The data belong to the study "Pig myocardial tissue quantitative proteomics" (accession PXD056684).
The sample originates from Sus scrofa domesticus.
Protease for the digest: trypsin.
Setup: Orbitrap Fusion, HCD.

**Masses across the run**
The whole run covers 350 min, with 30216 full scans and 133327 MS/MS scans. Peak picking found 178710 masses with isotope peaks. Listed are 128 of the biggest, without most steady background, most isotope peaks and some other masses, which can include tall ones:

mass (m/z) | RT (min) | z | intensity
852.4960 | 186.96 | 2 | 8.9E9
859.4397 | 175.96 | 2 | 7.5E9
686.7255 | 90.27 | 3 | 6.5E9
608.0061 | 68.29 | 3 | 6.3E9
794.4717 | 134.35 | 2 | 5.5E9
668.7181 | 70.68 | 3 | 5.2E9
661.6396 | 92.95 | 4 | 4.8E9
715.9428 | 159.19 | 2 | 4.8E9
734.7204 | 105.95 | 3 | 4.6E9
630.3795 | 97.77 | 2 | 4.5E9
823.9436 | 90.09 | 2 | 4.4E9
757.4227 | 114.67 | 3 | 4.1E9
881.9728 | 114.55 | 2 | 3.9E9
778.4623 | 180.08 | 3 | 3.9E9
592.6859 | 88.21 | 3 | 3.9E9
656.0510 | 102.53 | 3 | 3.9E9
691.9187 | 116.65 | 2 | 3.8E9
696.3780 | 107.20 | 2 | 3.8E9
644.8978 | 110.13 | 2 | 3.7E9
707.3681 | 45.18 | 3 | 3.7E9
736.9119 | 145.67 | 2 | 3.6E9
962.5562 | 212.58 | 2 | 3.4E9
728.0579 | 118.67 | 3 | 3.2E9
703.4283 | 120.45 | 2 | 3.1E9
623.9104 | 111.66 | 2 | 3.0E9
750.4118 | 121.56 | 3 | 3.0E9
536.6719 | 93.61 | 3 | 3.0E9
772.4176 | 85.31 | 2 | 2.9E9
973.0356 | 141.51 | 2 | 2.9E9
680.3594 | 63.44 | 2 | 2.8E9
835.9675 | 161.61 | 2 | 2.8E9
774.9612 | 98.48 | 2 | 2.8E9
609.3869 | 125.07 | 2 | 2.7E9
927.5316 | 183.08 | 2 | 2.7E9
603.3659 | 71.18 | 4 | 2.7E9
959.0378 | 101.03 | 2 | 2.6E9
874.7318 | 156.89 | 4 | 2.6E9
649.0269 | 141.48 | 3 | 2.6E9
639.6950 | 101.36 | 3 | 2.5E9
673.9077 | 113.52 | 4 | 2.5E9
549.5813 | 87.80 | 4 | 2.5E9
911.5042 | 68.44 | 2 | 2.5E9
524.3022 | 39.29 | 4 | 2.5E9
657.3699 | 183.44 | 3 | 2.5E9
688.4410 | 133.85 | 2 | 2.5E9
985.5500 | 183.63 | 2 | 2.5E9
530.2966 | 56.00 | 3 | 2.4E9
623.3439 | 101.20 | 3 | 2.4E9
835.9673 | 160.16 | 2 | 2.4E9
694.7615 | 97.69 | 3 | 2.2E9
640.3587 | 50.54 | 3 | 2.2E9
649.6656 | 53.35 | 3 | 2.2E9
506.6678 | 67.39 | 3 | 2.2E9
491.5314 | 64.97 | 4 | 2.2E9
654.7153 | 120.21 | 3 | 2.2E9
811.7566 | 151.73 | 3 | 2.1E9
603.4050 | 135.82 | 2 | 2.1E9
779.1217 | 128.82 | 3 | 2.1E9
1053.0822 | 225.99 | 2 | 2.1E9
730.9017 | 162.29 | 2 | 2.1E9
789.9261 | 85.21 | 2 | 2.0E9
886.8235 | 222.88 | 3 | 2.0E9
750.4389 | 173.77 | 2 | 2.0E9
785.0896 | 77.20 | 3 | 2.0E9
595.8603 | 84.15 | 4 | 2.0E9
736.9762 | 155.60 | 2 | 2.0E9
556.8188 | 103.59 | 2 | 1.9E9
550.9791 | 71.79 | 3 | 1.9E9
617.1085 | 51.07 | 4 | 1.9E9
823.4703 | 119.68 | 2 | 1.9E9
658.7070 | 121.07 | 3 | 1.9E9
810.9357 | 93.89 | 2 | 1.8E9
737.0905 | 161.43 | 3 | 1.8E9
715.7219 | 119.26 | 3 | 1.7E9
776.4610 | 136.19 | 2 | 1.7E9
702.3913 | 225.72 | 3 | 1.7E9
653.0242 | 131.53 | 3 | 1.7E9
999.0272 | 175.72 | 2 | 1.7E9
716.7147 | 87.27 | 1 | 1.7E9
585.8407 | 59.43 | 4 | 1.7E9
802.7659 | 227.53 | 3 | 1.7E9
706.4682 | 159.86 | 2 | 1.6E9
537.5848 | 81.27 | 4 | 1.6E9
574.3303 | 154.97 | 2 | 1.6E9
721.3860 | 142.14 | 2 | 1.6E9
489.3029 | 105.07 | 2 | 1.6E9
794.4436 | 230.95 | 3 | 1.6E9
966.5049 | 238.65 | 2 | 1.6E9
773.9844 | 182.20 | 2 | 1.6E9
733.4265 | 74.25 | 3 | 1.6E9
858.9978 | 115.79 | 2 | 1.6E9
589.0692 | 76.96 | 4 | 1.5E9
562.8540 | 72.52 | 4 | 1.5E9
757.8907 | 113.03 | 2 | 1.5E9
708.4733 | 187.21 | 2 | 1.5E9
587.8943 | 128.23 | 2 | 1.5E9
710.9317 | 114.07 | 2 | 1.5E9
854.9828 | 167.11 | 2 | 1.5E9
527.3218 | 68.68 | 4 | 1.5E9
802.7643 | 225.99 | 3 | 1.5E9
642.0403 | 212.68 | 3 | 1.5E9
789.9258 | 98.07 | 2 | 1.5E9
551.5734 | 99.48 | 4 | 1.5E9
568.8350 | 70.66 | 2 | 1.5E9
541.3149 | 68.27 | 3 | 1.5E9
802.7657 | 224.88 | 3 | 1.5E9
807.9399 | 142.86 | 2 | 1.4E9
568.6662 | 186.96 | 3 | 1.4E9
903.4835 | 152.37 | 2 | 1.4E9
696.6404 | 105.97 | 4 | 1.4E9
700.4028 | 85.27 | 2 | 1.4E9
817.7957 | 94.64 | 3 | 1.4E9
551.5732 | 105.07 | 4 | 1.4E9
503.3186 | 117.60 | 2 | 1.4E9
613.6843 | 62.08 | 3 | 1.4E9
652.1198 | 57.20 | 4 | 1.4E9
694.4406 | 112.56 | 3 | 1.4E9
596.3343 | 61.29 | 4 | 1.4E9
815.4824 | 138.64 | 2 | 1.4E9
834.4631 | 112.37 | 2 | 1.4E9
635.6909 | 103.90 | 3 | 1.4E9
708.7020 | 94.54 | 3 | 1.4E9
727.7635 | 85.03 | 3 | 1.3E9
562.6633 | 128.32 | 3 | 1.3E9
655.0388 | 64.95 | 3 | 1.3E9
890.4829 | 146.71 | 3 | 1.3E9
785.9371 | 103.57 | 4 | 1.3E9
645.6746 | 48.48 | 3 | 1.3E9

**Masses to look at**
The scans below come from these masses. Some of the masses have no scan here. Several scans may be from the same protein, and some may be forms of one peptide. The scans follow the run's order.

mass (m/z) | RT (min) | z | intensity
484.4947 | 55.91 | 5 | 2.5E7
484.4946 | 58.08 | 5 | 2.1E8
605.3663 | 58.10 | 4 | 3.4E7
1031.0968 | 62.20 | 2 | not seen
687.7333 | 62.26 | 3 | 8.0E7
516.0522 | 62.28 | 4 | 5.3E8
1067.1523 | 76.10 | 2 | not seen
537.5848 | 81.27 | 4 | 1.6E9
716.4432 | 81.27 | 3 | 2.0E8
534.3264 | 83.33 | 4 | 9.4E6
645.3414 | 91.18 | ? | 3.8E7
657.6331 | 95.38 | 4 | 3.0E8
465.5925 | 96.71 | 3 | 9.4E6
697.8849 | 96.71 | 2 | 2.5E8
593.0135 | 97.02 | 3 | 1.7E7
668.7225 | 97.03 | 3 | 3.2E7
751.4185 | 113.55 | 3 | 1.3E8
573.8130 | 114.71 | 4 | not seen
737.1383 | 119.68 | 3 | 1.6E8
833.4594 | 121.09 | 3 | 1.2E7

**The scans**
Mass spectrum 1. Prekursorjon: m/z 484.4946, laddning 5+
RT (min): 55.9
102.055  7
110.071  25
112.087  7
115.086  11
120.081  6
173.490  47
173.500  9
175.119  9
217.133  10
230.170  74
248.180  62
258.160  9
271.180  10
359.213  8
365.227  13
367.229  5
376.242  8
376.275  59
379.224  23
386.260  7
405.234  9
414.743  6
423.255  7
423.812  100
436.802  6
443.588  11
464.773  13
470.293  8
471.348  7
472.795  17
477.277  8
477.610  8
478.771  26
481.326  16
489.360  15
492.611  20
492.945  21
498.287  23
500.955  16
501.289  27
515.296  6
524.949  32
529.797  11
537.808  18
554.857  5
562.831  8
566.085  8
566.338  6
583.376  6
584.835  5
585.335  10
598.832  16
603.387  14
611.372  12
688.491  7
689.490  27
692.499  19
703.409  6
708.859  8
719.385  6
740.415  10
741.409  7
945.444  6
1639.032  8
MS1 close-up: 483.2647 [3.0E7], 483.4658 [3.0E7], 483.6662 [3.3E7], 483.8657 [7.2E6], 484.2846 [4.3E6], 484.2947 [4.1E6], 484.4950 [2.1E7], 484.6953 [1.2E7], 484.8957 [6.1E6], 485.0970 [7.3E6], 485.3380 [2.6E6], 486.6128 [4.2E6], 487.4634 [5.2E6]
Peak labels: 376.275 (y1 +K(tmt)); 423.812 (y3++ +LK(tmt)); 481.326 (y4++ +D); 554.857 (y5++ +F); 603.387 (y6++ +P); 359.213 (b1 +(tmt)-E); 258.160 (b2++ +R); 379.224 (b4++ +LE); 414.743 (b5++ +A); 478.771 (b6++ +Q); 405.234 (b8+++ +TR); 524.949 (b11+++ +PFD); 498.287 (b2-NH3); 611.372 (b3-NH3); 740.415 (b4-NH3); 598.832 (b8-NH3++); 102.055 (E immonium); 112.087 (R-NH3 immonium); 120.081 (F immonium); 230.170 (tag ion)
Peptide matches:
1. (tmt)-ERLEAQTRPFDLK(tmt)K(tmt) (98%)

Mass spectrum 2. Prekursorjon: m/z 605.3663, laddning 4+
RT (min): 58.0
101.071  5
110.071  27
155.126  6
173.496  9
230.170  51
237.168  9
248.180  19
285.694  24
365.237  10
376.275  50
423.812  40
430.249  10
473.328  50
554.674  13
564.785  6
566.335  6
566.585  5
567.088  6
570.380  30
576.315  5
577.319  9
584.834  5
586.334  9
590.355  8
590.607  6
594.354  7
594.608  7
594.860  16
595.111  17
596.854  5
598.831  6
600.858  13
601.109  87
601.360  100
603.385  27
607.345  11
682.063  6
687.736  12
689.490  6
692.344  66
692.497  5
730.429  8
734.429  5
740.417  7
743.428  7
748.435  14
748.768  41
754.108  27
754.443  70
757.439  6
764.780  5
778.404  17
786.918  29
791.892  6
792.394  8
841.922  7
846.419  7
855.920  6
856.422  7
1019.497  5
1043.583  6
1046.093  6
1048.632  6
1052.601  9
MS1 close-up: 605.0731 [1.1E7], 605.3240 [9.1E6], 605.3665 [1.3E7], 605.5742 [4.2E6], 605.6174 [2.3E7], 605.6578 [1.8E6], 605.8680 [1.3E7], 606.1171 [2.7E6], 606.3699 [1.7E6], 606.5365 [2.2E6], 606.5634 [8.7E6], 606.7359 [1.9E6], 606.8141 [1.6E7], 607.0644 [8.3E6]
The same neutral mass as scan 1, at another charge, but 2 min later. Recurring here: that scan's y1, y3++ and y6++.
Peak labels: 376.275 (y1 +K(tmt)); 423.812 (y3++ +LK(tmt)); 603.385 (y6++ +PFD); 554.674 (y10+++); 757.439 (b4); 607.345 (b8++); 786.918 (b11++ +PFD); 740.417 (b4-NH3); 598.831 (b8-NH3++); 778.404 (b11-NH3++); 600.858 (precursor-H2O++++); 601.109 (precursor-NH3++++); 101.071 (Q immonium); 230.170 (tag ion); 601.360 (precursor-NH3++++ isotope)
Peptide matches:
1. (tmt)-ERLEAQTRPFDLK(tmt)K(tmt) (90%)

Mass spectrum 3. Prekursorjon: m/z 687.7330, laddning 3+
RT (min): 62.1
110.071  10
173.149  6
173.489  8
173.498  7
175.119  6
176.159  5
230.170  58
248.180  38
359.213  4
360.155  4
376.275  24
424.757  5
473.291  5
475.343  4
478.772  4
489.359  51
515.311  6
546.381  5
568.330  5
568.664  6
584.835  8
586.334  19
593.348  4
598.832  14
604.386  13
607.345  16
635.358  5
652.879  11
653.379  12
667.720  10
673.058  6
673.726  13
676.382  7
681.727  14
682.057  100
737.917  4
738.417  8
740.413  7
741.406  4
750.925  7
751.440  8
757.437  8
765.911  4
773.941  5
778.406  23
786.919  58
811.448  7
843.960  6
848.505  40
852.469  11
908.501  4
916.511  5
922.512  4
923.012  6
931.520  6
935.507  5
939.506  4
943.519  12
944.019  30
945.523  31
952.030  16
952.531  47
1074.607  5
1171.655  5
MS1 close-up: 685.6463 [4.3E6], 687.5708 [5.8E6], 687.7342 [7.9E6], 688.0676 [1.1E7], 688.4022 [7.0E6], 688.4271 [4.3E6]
Compared with scan 2, the neutral mass is about 357.26 Da lighter. The peaks in common include scan 2's b4, b8++, b11++ and y1. Moved by the same mass, divided by the ion's charge: scan 2's y6++ to 424.757 (y5++ here).
Peak labels: 376.275 (y1 +K(tmt)); 489.359 (y2 +L); 604.386 (y3 +D); 848.505 (y5 +PF); 424.757 (y5++); 652.879 (y9++); 773.941 (y11++ +LE); 568.330 (y12+++ +R); 359.213 (b1 +(tmt)-E); 515.311 (b2 +R); 757.437 (b4 +LE); 478.772 (b6++ +AQ); 607.345 (b8++ +TR); 786.919 (b11++ +PFD); 740.413 (b4-NH3); 811.448 (b5-NH3); 939.506 (b6-NH3); 598.832 (b8-NH3++); 778.406 (b11-NH3++); 681.727 (precursor-H2O+++); 682.057 (precursor-NH3+++); 360.155 (internal-PFD); 230.170 (tag ion); 568.664 (y12+++ isotope); 653.379 (y9++ isotope)
Peptide matches:
1. (tmt)-ERLEAQTRPFDLK(tmt) (99%)

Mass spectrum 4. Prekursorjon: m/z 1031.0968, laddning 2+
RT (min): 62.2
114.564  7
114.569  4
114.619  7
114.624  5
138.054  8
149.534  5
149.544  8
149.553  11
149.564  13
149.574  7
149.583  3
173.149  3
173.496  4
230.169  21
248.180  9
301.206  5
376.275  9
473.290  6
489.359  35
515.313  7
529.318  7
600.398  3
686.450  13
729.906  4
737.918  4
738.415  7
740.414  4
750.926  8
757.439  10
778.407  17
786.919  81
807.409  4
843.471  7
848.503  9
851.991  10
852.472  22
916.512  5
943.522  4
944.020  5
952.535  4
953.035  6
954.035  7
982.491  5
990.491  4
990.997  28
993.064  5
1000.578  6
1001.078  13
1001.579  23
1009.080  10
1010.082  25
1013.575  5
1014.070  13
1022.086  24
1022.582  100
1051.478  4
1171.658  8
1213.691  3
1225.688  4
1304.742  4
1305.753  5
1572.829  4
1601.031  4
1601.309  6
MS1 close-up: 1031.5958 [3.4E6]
Same neutral mass as scan 3, in a different charge state and at about the same time. Shared peaks include scan 3's b2, b4, b11++, y1, y2 and y5.
Peak labels: 376.275 (y1 +K(tmt)); 489.359 (y2 +L); 848.503 (y5 +PFD); 1304.742 (y9); 851.991 (y12++ +RLE); 515.313 (b2 +(tmt)-ER); 757.439 (b4 +LE); 1213.691 (b8); 1572.829 (b11 +PFD); 786.919 (b11++); 740.414 (b4-NH3); 778.407 (b11-NH3++); 600.398 (a3); 1022.086 (precursor-H2O++); 1022.582 (precursor-NH3++); 230.169 (tag ion); 1305.753 (y9 isotope)
Peptide matches:
1. (tmt)-ERLEAQTRPFDLK(tmt) (99%)

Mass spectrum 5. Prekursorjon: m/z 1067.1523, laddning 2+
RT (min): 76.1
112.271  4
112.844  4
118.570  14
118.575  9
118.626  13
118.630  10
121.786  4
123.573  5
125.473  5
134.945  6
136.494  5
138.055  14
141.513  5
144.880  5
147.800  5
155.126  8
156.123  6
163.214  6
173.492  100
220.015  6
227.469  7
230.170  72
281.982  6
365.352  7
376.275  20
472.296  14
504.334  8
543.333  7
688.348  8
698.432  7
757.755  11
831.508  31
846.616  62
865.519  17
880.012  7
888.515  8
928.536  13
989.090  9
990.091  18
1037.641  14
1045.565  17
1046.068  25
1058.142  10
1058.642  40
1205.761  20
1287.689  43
Peak labels: 376.275 (y1 +K(tmt)); 846.616 (y3 +LK(tmt)); 1205.761 (y6 +PFD); 831.508 (y10++); 472.296 (b2 +(tmt)-LE); 543.333 (b3 +A); 928.536 (b6 +QTR); 1287.689 (b9 +PFD); 1058.142 (precursor-H2O++); 1058.642 (precursor-NH3++); 230.170 (tag ion)
Peptide matches:
1. (tmt)-LEAQTRPFDLK(tmt)K(tmt) (90%)

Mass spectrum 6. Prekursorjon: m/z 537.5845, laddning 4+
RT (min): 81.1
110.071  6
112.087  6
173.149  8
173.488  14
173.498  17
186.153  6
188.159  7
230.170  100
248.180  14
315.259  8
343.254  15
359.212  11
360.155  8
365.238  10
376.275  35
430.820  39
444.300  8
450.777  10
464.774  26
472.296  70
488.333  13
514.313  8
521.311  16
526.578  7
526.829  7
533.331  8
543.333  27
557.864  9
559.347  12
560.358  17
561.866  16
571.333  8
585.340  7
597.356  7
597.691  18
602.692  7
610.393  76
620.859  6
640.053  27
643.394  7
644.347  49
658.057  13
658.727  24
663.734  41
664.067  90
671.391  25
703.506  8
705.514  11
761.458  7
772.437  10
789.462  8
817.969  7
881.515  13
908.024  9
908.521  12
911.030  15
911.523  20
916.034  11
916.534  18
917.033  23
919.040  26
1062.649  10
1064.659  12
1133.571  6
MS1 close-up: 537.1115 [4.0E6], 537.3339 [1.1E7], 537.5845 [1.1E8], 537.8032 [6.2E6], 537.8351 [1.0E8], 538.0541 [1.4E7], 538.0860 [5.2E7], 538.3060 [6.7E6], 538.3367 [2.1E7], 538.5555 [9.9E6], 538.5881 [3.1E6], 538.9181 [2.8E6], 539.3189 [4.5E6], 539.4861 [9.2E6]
Peak labels: none
Peptide matches: no peptide assigned

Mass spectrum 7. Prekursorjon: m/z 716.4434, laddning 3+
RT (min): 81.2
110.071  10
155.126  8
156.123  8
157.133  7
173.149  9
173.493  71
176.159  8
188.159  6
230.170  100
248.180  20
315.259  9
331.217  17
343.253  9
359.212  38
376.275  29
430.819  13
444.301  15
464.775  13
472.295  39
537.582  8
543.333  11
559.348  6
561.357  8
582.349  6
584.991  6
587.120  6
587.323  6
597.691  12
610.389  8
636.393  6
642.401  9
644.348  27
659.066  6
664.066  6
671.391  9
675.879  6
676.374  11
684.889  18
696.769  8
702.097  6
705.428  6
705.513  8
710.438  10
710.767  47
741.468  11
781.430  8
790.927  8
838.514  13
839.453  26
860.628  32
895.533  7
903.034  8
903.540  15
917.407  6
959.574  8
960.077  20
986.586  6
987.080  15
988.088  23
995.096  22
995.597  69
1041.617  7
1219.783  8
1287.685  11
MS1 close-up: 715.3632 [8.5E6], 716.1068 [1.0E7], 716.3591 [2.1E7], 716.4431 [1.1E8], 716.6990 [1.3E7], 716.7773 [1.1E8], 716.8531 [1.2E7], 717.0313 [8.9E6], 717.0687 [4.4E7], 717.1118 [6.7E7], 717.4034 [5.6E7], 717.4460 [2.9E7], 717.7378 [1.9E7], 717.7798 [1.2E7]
Peak labels: none
Peptide matches: no confident match

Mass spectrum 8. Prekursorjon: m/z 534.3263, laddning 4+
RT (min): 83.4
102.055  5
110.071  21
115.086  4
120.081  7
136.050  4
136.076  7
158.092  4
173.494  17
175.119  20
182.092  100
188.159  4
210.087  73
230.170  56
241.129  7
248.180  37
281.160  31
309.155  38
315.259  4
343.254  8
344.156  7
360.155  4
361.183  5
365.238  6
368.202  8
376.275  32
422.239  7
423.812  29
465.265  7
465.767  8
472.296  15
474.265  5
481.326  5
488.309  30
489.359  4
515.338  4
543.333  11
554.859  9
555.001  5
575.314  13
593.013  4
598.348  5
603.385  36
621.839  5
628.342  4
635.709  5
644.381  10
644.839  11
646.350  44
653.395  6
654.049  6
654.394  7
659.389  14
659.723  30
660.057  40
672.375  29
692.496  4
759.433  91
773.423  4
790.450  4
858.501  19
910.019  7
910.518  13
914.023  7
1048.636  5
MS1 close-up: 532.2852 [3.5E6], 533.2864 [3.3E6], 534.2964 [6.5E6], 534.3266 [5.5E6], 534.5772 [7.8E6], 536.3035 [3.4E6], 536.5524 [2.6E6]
Relative to scan 5, this peptide measures about 0.99 Da heavier. Recurring here: that scan's b2, b3 and y1.
Peak labels: 376.275 (y1 +K(tmt)); 423.812 (y3++ +LK(tmt)); 481.326 (y4++ +D); 554.859 (y5++ +F); 603.385 (y6++ +P); 488.309 (y8+++ +TR); 555.001 (y10+++ +AQ(deam)); 343.254 (b1 +(tmt)-L); 472.296 (b2 +E); 543.333 (b3 +A); 672.375 (b4 +Q(deam)); 773.423 (b5 +T); 465.265 (b6++ +R); 644.839 (b9++ +PFD); 315.259 (a1); 515.338 (a3); 644.381 (a4); 360.155 (internal-PFD); 102.055 (E immonium); 120.081 (F immonium); 230.170 (tag ion); 465.767 (b6++ isotope)
Peptide matches:
1. (tmt)-LEAQ(deam)TRPFDLK(tmt)K(tmt) (98%)

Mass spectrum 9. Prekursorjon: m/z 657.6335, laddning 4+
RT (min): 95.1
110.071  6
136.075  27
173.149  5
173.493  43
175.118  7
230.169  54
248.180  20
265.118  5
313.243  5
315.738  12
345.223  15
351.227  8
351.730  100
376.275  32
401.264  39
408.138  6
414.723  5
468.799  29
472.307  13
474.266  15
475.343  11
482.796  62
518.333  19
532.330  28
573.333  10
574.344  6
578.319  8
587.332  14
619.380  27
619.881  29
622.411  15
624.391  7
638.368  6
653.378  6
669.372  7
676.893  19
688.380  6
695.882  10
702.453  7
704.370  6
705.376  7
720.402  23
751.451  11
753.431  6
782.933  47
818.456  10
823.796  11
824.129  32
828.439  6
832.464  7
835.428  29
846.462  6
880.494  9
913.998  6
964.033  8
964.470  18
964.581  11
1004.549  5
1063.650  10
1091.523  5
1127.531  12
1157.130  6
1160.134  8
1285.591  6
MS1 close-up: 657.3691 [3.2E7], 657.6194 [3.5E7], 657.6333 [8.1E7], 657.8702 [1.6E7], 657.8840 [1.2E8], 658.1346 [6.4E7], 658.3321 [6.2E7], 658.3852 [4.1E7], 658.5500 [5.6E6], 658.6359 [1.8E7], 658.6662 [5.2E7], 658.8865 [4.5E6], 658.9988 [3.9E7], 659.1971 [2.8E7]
Peak labels: 376.275 (y1 +K(tmt)); 475.343 (y2 +V); 622.411 (y3 +F); 751.451 (y4 +E); 880.494 (y5 +E); 619.380 (y6++ +K(tmt)); 676.893 (y7++ +D); 782.933 (y9++ +PD); 832.464 (y10++ +V); 913.998 (y11++ +Y); 702.453 (b2 +(tmt)-K(tmt)D); 351.730 (b2++); 401.264 (b3++ +V); 964.581 (b4 +Y); 482.796 (b4++); 1063.650 (b5 +V); 532.330 (b5++); 638.368 (b7++ +PD); 695.882 (b8++ +D); 669.372 (b11+++ +K(tmt)EE); 653.378 (precursor-NH3++++); 136.075 (Y immonium); 230.169 (tag ion); 619.881 (y6++ isotope)
Peptide matches:
1. (tmt)-K(tmt)DVYVPDDK(tmt)EEFVK(tmt) (99%)

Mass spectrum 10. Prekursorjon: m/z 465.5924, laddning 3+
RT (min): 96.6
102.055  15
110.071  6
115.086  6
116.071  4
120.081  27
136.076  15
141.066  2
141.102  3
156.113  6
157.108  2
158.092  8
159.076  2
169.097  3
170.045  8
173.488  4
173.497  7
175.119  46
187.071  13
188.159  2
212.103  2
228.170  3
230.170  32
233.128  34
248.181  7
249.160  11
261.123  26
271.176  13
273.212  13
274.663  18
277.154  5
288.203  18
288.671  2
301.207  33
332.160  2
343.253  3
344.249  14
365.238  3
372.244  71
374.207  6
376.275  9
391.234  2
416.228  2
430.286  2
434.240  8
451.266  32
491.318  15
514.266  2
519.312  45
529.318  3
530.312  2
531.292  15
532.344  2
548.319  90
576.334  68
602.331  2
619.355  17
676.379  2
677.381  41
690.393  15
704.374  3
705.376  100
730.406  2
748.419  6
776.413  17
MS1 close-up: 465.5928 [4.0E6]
Peak labels: 175.119 (y1 +R); 288.203 (y2 +L); 451.266 (y3 +Y); 548.319 (y4 +P); 274.663 (y4++); 619.355 (y5 +A); 690.393 (y6 +A); 301.207 (b1 +(tmt)-A); 372.244 (b2 +A); 519.312 (b3 +F); 576.334 (b4 +G); 705.376 (b5 +E); 776.413 (b6 +A); 157.108 (y1-H2O); 158.092 (y1-NH3); 271.176 (y2-NH3); 434.240 (y3-NH3); 530.312 (y4-H2O); 531.292 (y4-NH3); 602.331 (y5-NH3); 273.212 (a1); 344.249 (a2); 491.318 (a3); 677.381 (a5); 748.419 (a6); 141.102 (internal-AP-CO); 159.076 (internal-GE-CO); 169.097 (internal-AP); 187.071 (internal-GE); 233.128 (internal-PY-CO); 249.160 (internal-YL-CO); 261.123 (internal-PY); 277.154 (internal-YL); 332.160 (internal-APY); 374.207 (internal-PYL); 102.055 (E immonium); 120.081 (F immonium); 136.076 (Y immonium); 230.170 (tag ion)
Peptide matches:
1. (tmt)-AAFGEAAPYLR (99%)

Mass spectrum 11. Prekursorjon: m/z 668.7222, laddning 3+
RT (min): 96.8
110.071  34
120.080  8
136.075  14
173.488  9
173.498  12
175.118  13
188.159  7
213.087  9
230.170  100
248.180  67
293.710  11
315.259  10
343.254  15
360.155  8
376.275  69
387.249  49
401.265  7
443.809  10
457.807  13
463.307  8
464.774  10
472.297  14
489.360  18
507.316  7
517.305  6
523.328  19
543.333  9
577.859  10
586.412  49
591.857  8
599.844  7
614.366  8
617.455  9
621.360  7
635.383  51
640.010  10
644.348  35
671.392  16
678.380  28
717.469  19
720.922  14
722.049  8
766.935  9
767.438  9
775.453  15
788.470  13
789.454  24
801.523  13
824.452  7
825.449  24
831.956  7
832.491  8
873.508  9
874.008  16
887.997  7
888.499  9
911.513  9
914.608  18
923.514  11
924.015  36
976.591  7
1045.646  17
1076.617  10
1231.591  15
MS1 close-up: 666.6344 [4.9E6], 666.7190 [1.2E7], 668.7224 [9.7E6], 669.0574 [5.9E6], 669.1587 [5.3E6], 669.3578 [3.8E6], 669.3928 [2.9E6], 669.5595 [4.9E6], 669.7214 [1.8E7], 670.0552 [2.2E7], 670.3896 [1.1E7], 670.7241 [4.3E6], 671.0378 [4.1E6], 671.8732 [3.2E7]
Against scan 5, this peptide measures about 129.15 Da lighter. The peaks in common include that scan's b2, b3 and y1. Shifted by that mass, divided by the ion's charge: scan 5's y3 to 717.469, y6 to 1076.617, y10++ to 766.935.
Peak labels: 376.275 (y1 +K(tmt)); 717.469 (y3 +LK(succ)); 832.491 (y4 +D); 1076.617 (y6 +PF); 766.935 (y10++); 343.254 (b1 +(tmt)-L); 472.297 (b2 +E); 543.333 (b3 +A); 671.392 (b4 +Q); 464.774 (b6++ +TR); 644.348 (b9++ +PFD); 911.513 (b6-NH3); 315.259 (a1); 360.155 (internal-PFD); 120.080 (F immonium); 230.170 (tag ion); 767.438 (y10++ isotope)
Peptide matches:
1. (tmt)-LEAQTRPFDLK(succ)K(tmt) (85%)

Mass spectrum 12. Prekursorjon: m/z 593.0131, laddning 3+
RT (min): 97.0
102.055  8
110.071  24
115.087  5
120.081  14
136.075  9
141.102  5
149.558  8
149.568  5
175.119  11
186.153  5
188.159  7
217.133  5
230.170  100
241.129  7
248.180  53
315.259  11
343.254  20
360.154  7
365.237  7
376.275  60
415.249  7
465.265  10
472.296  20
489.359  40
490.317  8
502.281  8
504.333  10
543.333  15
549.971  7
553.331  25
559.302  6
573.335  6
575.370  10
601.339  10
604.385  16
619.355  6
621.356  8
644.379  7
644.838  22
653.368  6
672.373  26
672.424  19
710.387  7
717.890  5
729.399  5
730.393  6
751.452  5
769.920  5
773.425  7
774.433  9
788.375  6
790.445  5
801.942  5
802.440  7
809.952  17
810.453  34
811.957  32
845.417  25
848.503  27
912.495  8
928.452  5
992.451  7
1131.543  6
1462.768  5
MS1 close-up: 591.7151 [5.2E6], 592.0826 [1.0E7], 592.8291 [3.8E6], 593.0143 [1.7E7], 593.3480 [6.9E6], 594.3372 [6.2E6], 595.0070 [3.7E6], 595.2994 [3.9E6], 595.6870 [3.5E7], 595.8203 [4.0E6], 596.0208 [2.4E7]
Against scan 8, this peptide measures about 357.26 Da lighter. Shared peaks include that scan's b1, b2, b3, b4, b5, b6++, b9++ and y1.
Peak labels: 376.275 (y1 +K(tmt)); 489.359 (y2 +L); 604.385 (y3 +D); 751.452 (y4 +F); 848.503 (y5 +P); 553.331 (y7++ +TR); 653.368 (y9++ +AQ(deam)); 717.890 (y10++ +E); 343.254 (b1 +(tmt)-L); 472.296 (b2 +E); 543.333 (b3 +A); 672.373 (b4 +Q(deam)); 773.425 (b5 +T); 465.265 (b6++ +R); 644.838 (b9++ +PFD); 912.495 (b6-NH3); 315.259 (a1); 644.379 (a4); 360.154 (internal-PFD); 102.055 (E immonium); 120.081 (F immonium); 230.170 (tag ion)
Peptide matches:
1. (tmt)-LEAQ(deam)TRPFDLK(tmt) (99%)

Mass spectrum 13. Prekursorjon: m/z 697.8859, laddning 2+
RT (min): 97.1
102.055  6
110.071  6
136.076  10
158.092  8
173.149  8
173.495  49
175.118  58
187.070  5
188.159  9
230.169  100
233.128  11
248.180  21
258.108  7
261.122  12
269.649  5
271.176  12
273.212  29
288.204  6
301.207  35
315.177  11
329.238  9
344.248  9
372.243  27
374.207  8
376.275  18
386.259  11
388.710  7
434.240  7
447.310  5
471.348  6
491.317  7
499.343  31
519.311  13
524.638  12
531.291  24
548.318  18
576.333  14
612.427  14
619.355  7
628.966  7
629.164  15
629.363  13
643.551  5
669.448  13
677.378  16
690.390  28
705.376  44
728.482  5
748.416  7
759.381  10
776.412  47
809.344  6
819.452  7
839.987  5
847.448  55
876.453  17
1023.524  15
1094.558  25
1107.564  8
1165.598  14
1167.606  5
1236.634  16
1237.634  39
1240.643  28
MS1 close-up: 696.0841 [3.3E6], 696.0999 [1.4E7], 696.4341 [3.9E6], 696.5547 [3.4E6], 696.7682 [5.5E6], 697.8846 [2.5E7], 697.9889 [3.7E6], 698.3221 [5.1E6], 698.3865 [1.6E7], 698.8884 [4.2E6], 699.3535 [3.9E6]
The same neutral mass as scan 10, in a different charge state and at about the same time. Recurring here: that scan's b4, b5, b6, y1, y2, y4, y5 and y6.
Peak labels: 175.118 (y1 +R); 288.204 (y2 +L); 548.318 (y4 +PY); 619.355 (y5 +A); 690.390 (y6 +A); 876.453 (y8 +GE); 1023.524 (y9 +F); 1094.558 (y10 +A); 301.207 (b1 +(tmt)-A); 372.243 (b2 +A); 519.311 (b3 +F); 576.333 (b4 +G); 705.376 (b5 +E); 776.412 (b6 +A); 847.448 (b7 +A); 1107.564 (b9 +PY); 158.092 (y1-NH3); 271.176 (y2-NH3); 434.240 (y3-NH3); 531.291 (y4-NH3); 273.212 (a1); 344.248 (a2); 491.317 (a3); 677.378 (a5); 748.416 (a6); 819.452 (a7); 187.070 (internal-GE); 233.128 (internal-PY-CO); 258.108 (internal-GEA); 261.122 (internal-PY); 374.207 (internal-PYL); 102.055 (E immonium); 136.076 (Y immonium); 230.169 (tag ion)
Peptide matches:
1. (tmt)-AAFGEAAPYLR (99%)

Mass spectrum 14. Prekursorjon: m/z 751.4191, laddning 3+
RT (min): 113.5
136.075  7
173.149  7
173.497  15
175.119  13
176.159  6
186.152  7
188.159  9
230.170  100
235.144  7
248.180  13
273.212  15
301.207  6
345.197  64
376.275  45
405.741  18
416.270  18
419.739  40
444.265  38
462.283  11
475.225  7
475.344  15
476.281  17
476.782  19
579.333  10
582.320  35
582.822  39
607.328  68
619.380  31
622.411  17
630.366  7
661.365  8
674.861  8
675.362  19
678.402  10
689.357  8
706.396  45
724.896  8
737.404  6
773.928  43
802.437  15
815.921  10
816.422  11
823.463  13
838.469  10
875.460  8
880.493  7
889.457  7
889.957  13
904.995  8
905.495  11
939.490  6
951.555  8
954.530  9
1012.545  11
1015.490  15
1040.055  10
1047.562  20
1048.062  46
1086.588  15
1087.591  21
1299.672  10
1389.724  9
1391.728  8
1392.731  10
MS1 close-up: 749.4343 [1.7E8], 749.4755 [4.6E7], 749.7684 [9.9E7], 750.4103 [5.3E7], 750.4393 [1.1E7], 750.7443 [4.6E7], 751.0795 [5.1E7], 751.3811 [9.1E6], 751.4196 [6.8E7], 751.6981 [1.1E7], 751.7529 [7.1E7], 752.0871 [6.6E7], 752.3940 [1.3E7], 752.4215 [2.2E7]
Peak labels: 376.275 (y1 +K(tmt)); 475.344 (y2 +V); 622.411 (y3 +F); 880.493 (y5 +EE); 619.380 (y6++ +K(tmt)); 773.928 (y9++ +PDD(-h2o)); 823.463 (y10++ +V); 904.995 (y11++ +Y); 954.530 (y12++ +V); 345.197 (b1 +(tmt)-D); 444.265 (b2 +V); 607.328 (b3 +Y); 706.396 (b4 +V); 1015.490 (b7 +PDD(-h2o)); 815.921 (b10++ +K(tmt)EE); 889.457 (b11++ +F); 416.270 (a2); 579.333 (a3); 678.402 (a4); 136.075 (Y immonium); 230.170 (tag ion); 816.422 (b10++ isotope); 889.957 (b11++ isotope); 905.495 (y11++ isotope)
Peptide matches:
1. (tmt)-DVYVPDD(-h2o)K(tmt)EEFVK(tmt) (45%)
2. (tmt)-DVYVPD(-h2o)DK(tmt)EEFVK(tmt) (45%)

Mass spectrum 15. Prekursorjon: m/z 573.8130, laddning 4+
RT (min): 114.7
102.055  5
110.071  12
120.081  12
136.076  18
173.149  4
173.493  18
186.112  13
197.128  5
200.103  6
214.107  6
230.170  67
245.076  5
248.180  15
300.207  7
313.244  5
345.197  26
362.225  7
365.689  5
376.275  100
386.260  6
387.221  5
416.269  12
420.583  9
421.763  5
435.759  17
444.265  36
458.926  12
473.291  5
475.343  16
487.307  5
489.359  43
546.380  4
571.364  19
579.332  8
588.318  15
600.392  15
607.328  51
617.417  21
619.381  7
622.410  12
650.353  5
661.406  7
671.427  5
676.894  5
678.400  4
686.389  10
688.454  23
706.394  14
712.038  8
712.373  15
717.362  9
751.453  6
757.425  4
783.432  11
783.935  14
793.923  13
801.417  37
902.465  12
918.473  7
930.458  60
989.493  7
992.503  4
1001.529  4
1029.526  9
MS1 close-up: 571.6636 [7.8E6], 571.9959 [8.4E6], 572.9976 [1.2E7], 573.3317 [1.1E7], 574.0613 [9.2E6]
Compared with scan 9, this peptide measures about 335.28 Da lighter. Recurring here: scan 9's y1, y2 and y3.
Peak labels: 376.275 (y1 +K(tmt)); 475.343 (y2 +V); 622.410 (y3 +F); 387.221 (y4++ +E(na)); 420.583 (y6+++ +K(tmt)E); 458.926 (y7+++ +D); 793.923 (y9++ +PD); 345.197 (b1 +(tmt)-D); 444.265 (b2 +V); 607.328 (b3 +Y); 706.394 (b4 +V); 918.473 (b6 +PD); 416.269 (a2); 579.332 (a3); 678.400 (a4); 588.318 (internal-DDK(tmt)); 717.362 (internal-DDK(tmt)E); 102.055 (E immonium); 120.081 (F immonium); 136.076 (Y immonium); 230.170 (tag ion)
Peptide matches:
1. (tmt)-DVYVPDDK(tmt)EEFVK(tmt) and a sodium ion in place of a proton (+21.982 Da), position not fixed by the fragments (90%)

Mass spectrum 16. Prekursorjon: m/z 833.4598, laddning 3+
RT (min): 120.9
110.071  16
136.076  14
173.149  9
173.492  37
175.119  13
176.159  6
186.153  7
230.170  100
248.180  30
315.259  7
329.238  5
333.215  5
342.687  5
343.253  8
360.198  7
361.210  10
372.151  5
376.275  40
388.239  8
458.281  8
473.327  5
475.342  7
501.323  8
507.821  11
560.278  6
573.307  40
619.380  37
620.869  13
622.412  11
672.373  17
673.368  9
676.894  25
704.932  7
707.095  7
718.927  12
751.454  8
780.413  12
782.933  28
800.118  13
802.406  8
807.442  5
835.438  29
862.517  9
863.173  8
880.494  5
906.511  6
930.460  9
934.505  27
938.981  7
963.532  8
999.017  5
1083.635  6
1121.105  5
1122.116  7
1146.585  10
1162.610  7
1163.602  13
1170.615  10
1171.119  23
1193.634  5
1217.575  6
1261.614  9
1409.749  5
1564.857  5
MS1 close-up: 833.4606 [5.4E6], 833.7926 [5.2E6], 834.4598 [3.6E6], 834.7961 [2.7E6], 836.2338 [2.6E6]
Relative to scan 9, the neutral mass is about 129.15 Da lighter. Recurring here: scan 9's y1, y2, y3, y4, y5, y6++, y7++ and y9++. Moved by the same mass: that scan's b2 to 573.307, b4 to 835.438, b5 to 934.505.
Peak labels: 376.275 (y1 +K(tmt)); 475.342 (y2 +V); 622.412 (y3 +F); 751.454 (y4 +E); 880.494 (y5 +E); 619.380 (y6++ +K(tmt)); 676.894 (y7++ +D); 1564.857 (y9 +PD); 782.933 (y9++); 963.532 (y12++ +VYV); 458.281 (b1 +(tmt)-K(succ)); 573.307 (b2 +D); 672.373 (b3 +V); 835.438 (b4 +Y); 934.505 (b5 +V); 1146.585 (b7 +PD); 1261.614 (b8 +D); 938.981 (b11++ +K(tmt)EE); 930.460 (b11-NH3++); 807.442 (a4); 906.511 (a5); 136.076 (Y immonium); 230.170 (tag ion)
Peptide matches:
1. (tmt)-K(succ)DVYVPDDK(tmt)EEFVK(tmt) (90%)

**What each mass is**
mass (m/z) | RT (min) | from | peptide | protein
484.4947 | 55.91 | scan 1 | (tmt)-ERLEAQTRPFDLK(tmt)K(tmt) | MYH7
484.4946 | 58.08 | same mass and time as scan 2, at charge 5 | (tmt)-ERLEAQTRPFDLK(tmt)K(tmt) | MYH7
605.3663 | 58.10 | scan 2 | (tmt)-ERLEAQTRPFDLK(tmt)K(tmt) | MYH7
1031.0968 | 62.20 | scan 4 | (tmt)-ERLEAQTRPFDLK(tmt) | MYH7
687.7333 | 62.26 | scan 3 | (tmt)-ERLEAQTRPFDLK(tmt) | MYH7
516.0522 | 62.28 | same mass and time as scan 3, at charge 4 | (tmt)-ERLEAQTRPFDLK(tmt) | MYH7
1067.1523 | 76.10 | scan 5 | (tmt)-LEAQTRPFDLK(tmt)K(tmt) | MYH7
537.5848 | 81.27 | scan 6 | no label | -
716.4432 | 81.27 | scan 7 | no label | -
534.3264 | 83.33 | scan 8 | (tmt)-LEAQ(deam)TRPFDLK(tmt)K(tmt) | MYH7
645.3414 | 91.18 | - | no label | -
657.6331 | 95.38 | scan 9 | (tmt)-K(tmt)DVYVPDDK(tmt)EEFVK(tmt) | MYH7
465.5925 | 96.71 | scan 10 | (tmt)-AAFGEAAPYLR | MYH7
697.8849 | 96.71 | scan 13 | (tmt)-AAFGEAAPYLR | MYH7
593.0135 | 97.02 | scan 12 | (tmt)-LEAQ(deam)TRPFDLK(tmt) | MYH7
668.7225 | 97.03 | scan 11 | (tmt)-LEAQTRPFDLK(succ)K(tmt) | MYH7
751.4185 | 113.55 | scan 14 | (tmt)-DVYVPDD(-h2o)K(tmt)EEFVK(tmt) (site uncertain) | MYH7
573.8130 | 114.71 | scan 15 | (tmt)-DVYVPDDK(tmt)EEFVK(tmt) with a sodium ion in place of a proton (+21.982 Da); the site is not settled | MYH7
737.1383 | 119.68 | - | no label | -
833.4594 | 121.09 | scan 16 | (tmt)-K(succ)DVYVPDDK(tmt)EEFVK(tmt) | MYH7

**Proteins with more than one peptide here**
- Scans 1, 2, 3, 4, 5, 8, 9, 10, 11, 12, 13, 14, 15 and 16: 7 peptides of Myosin-7 (MYH7, P79293). These scans cover residues 7-17 and 22-48 of its 1935 residues.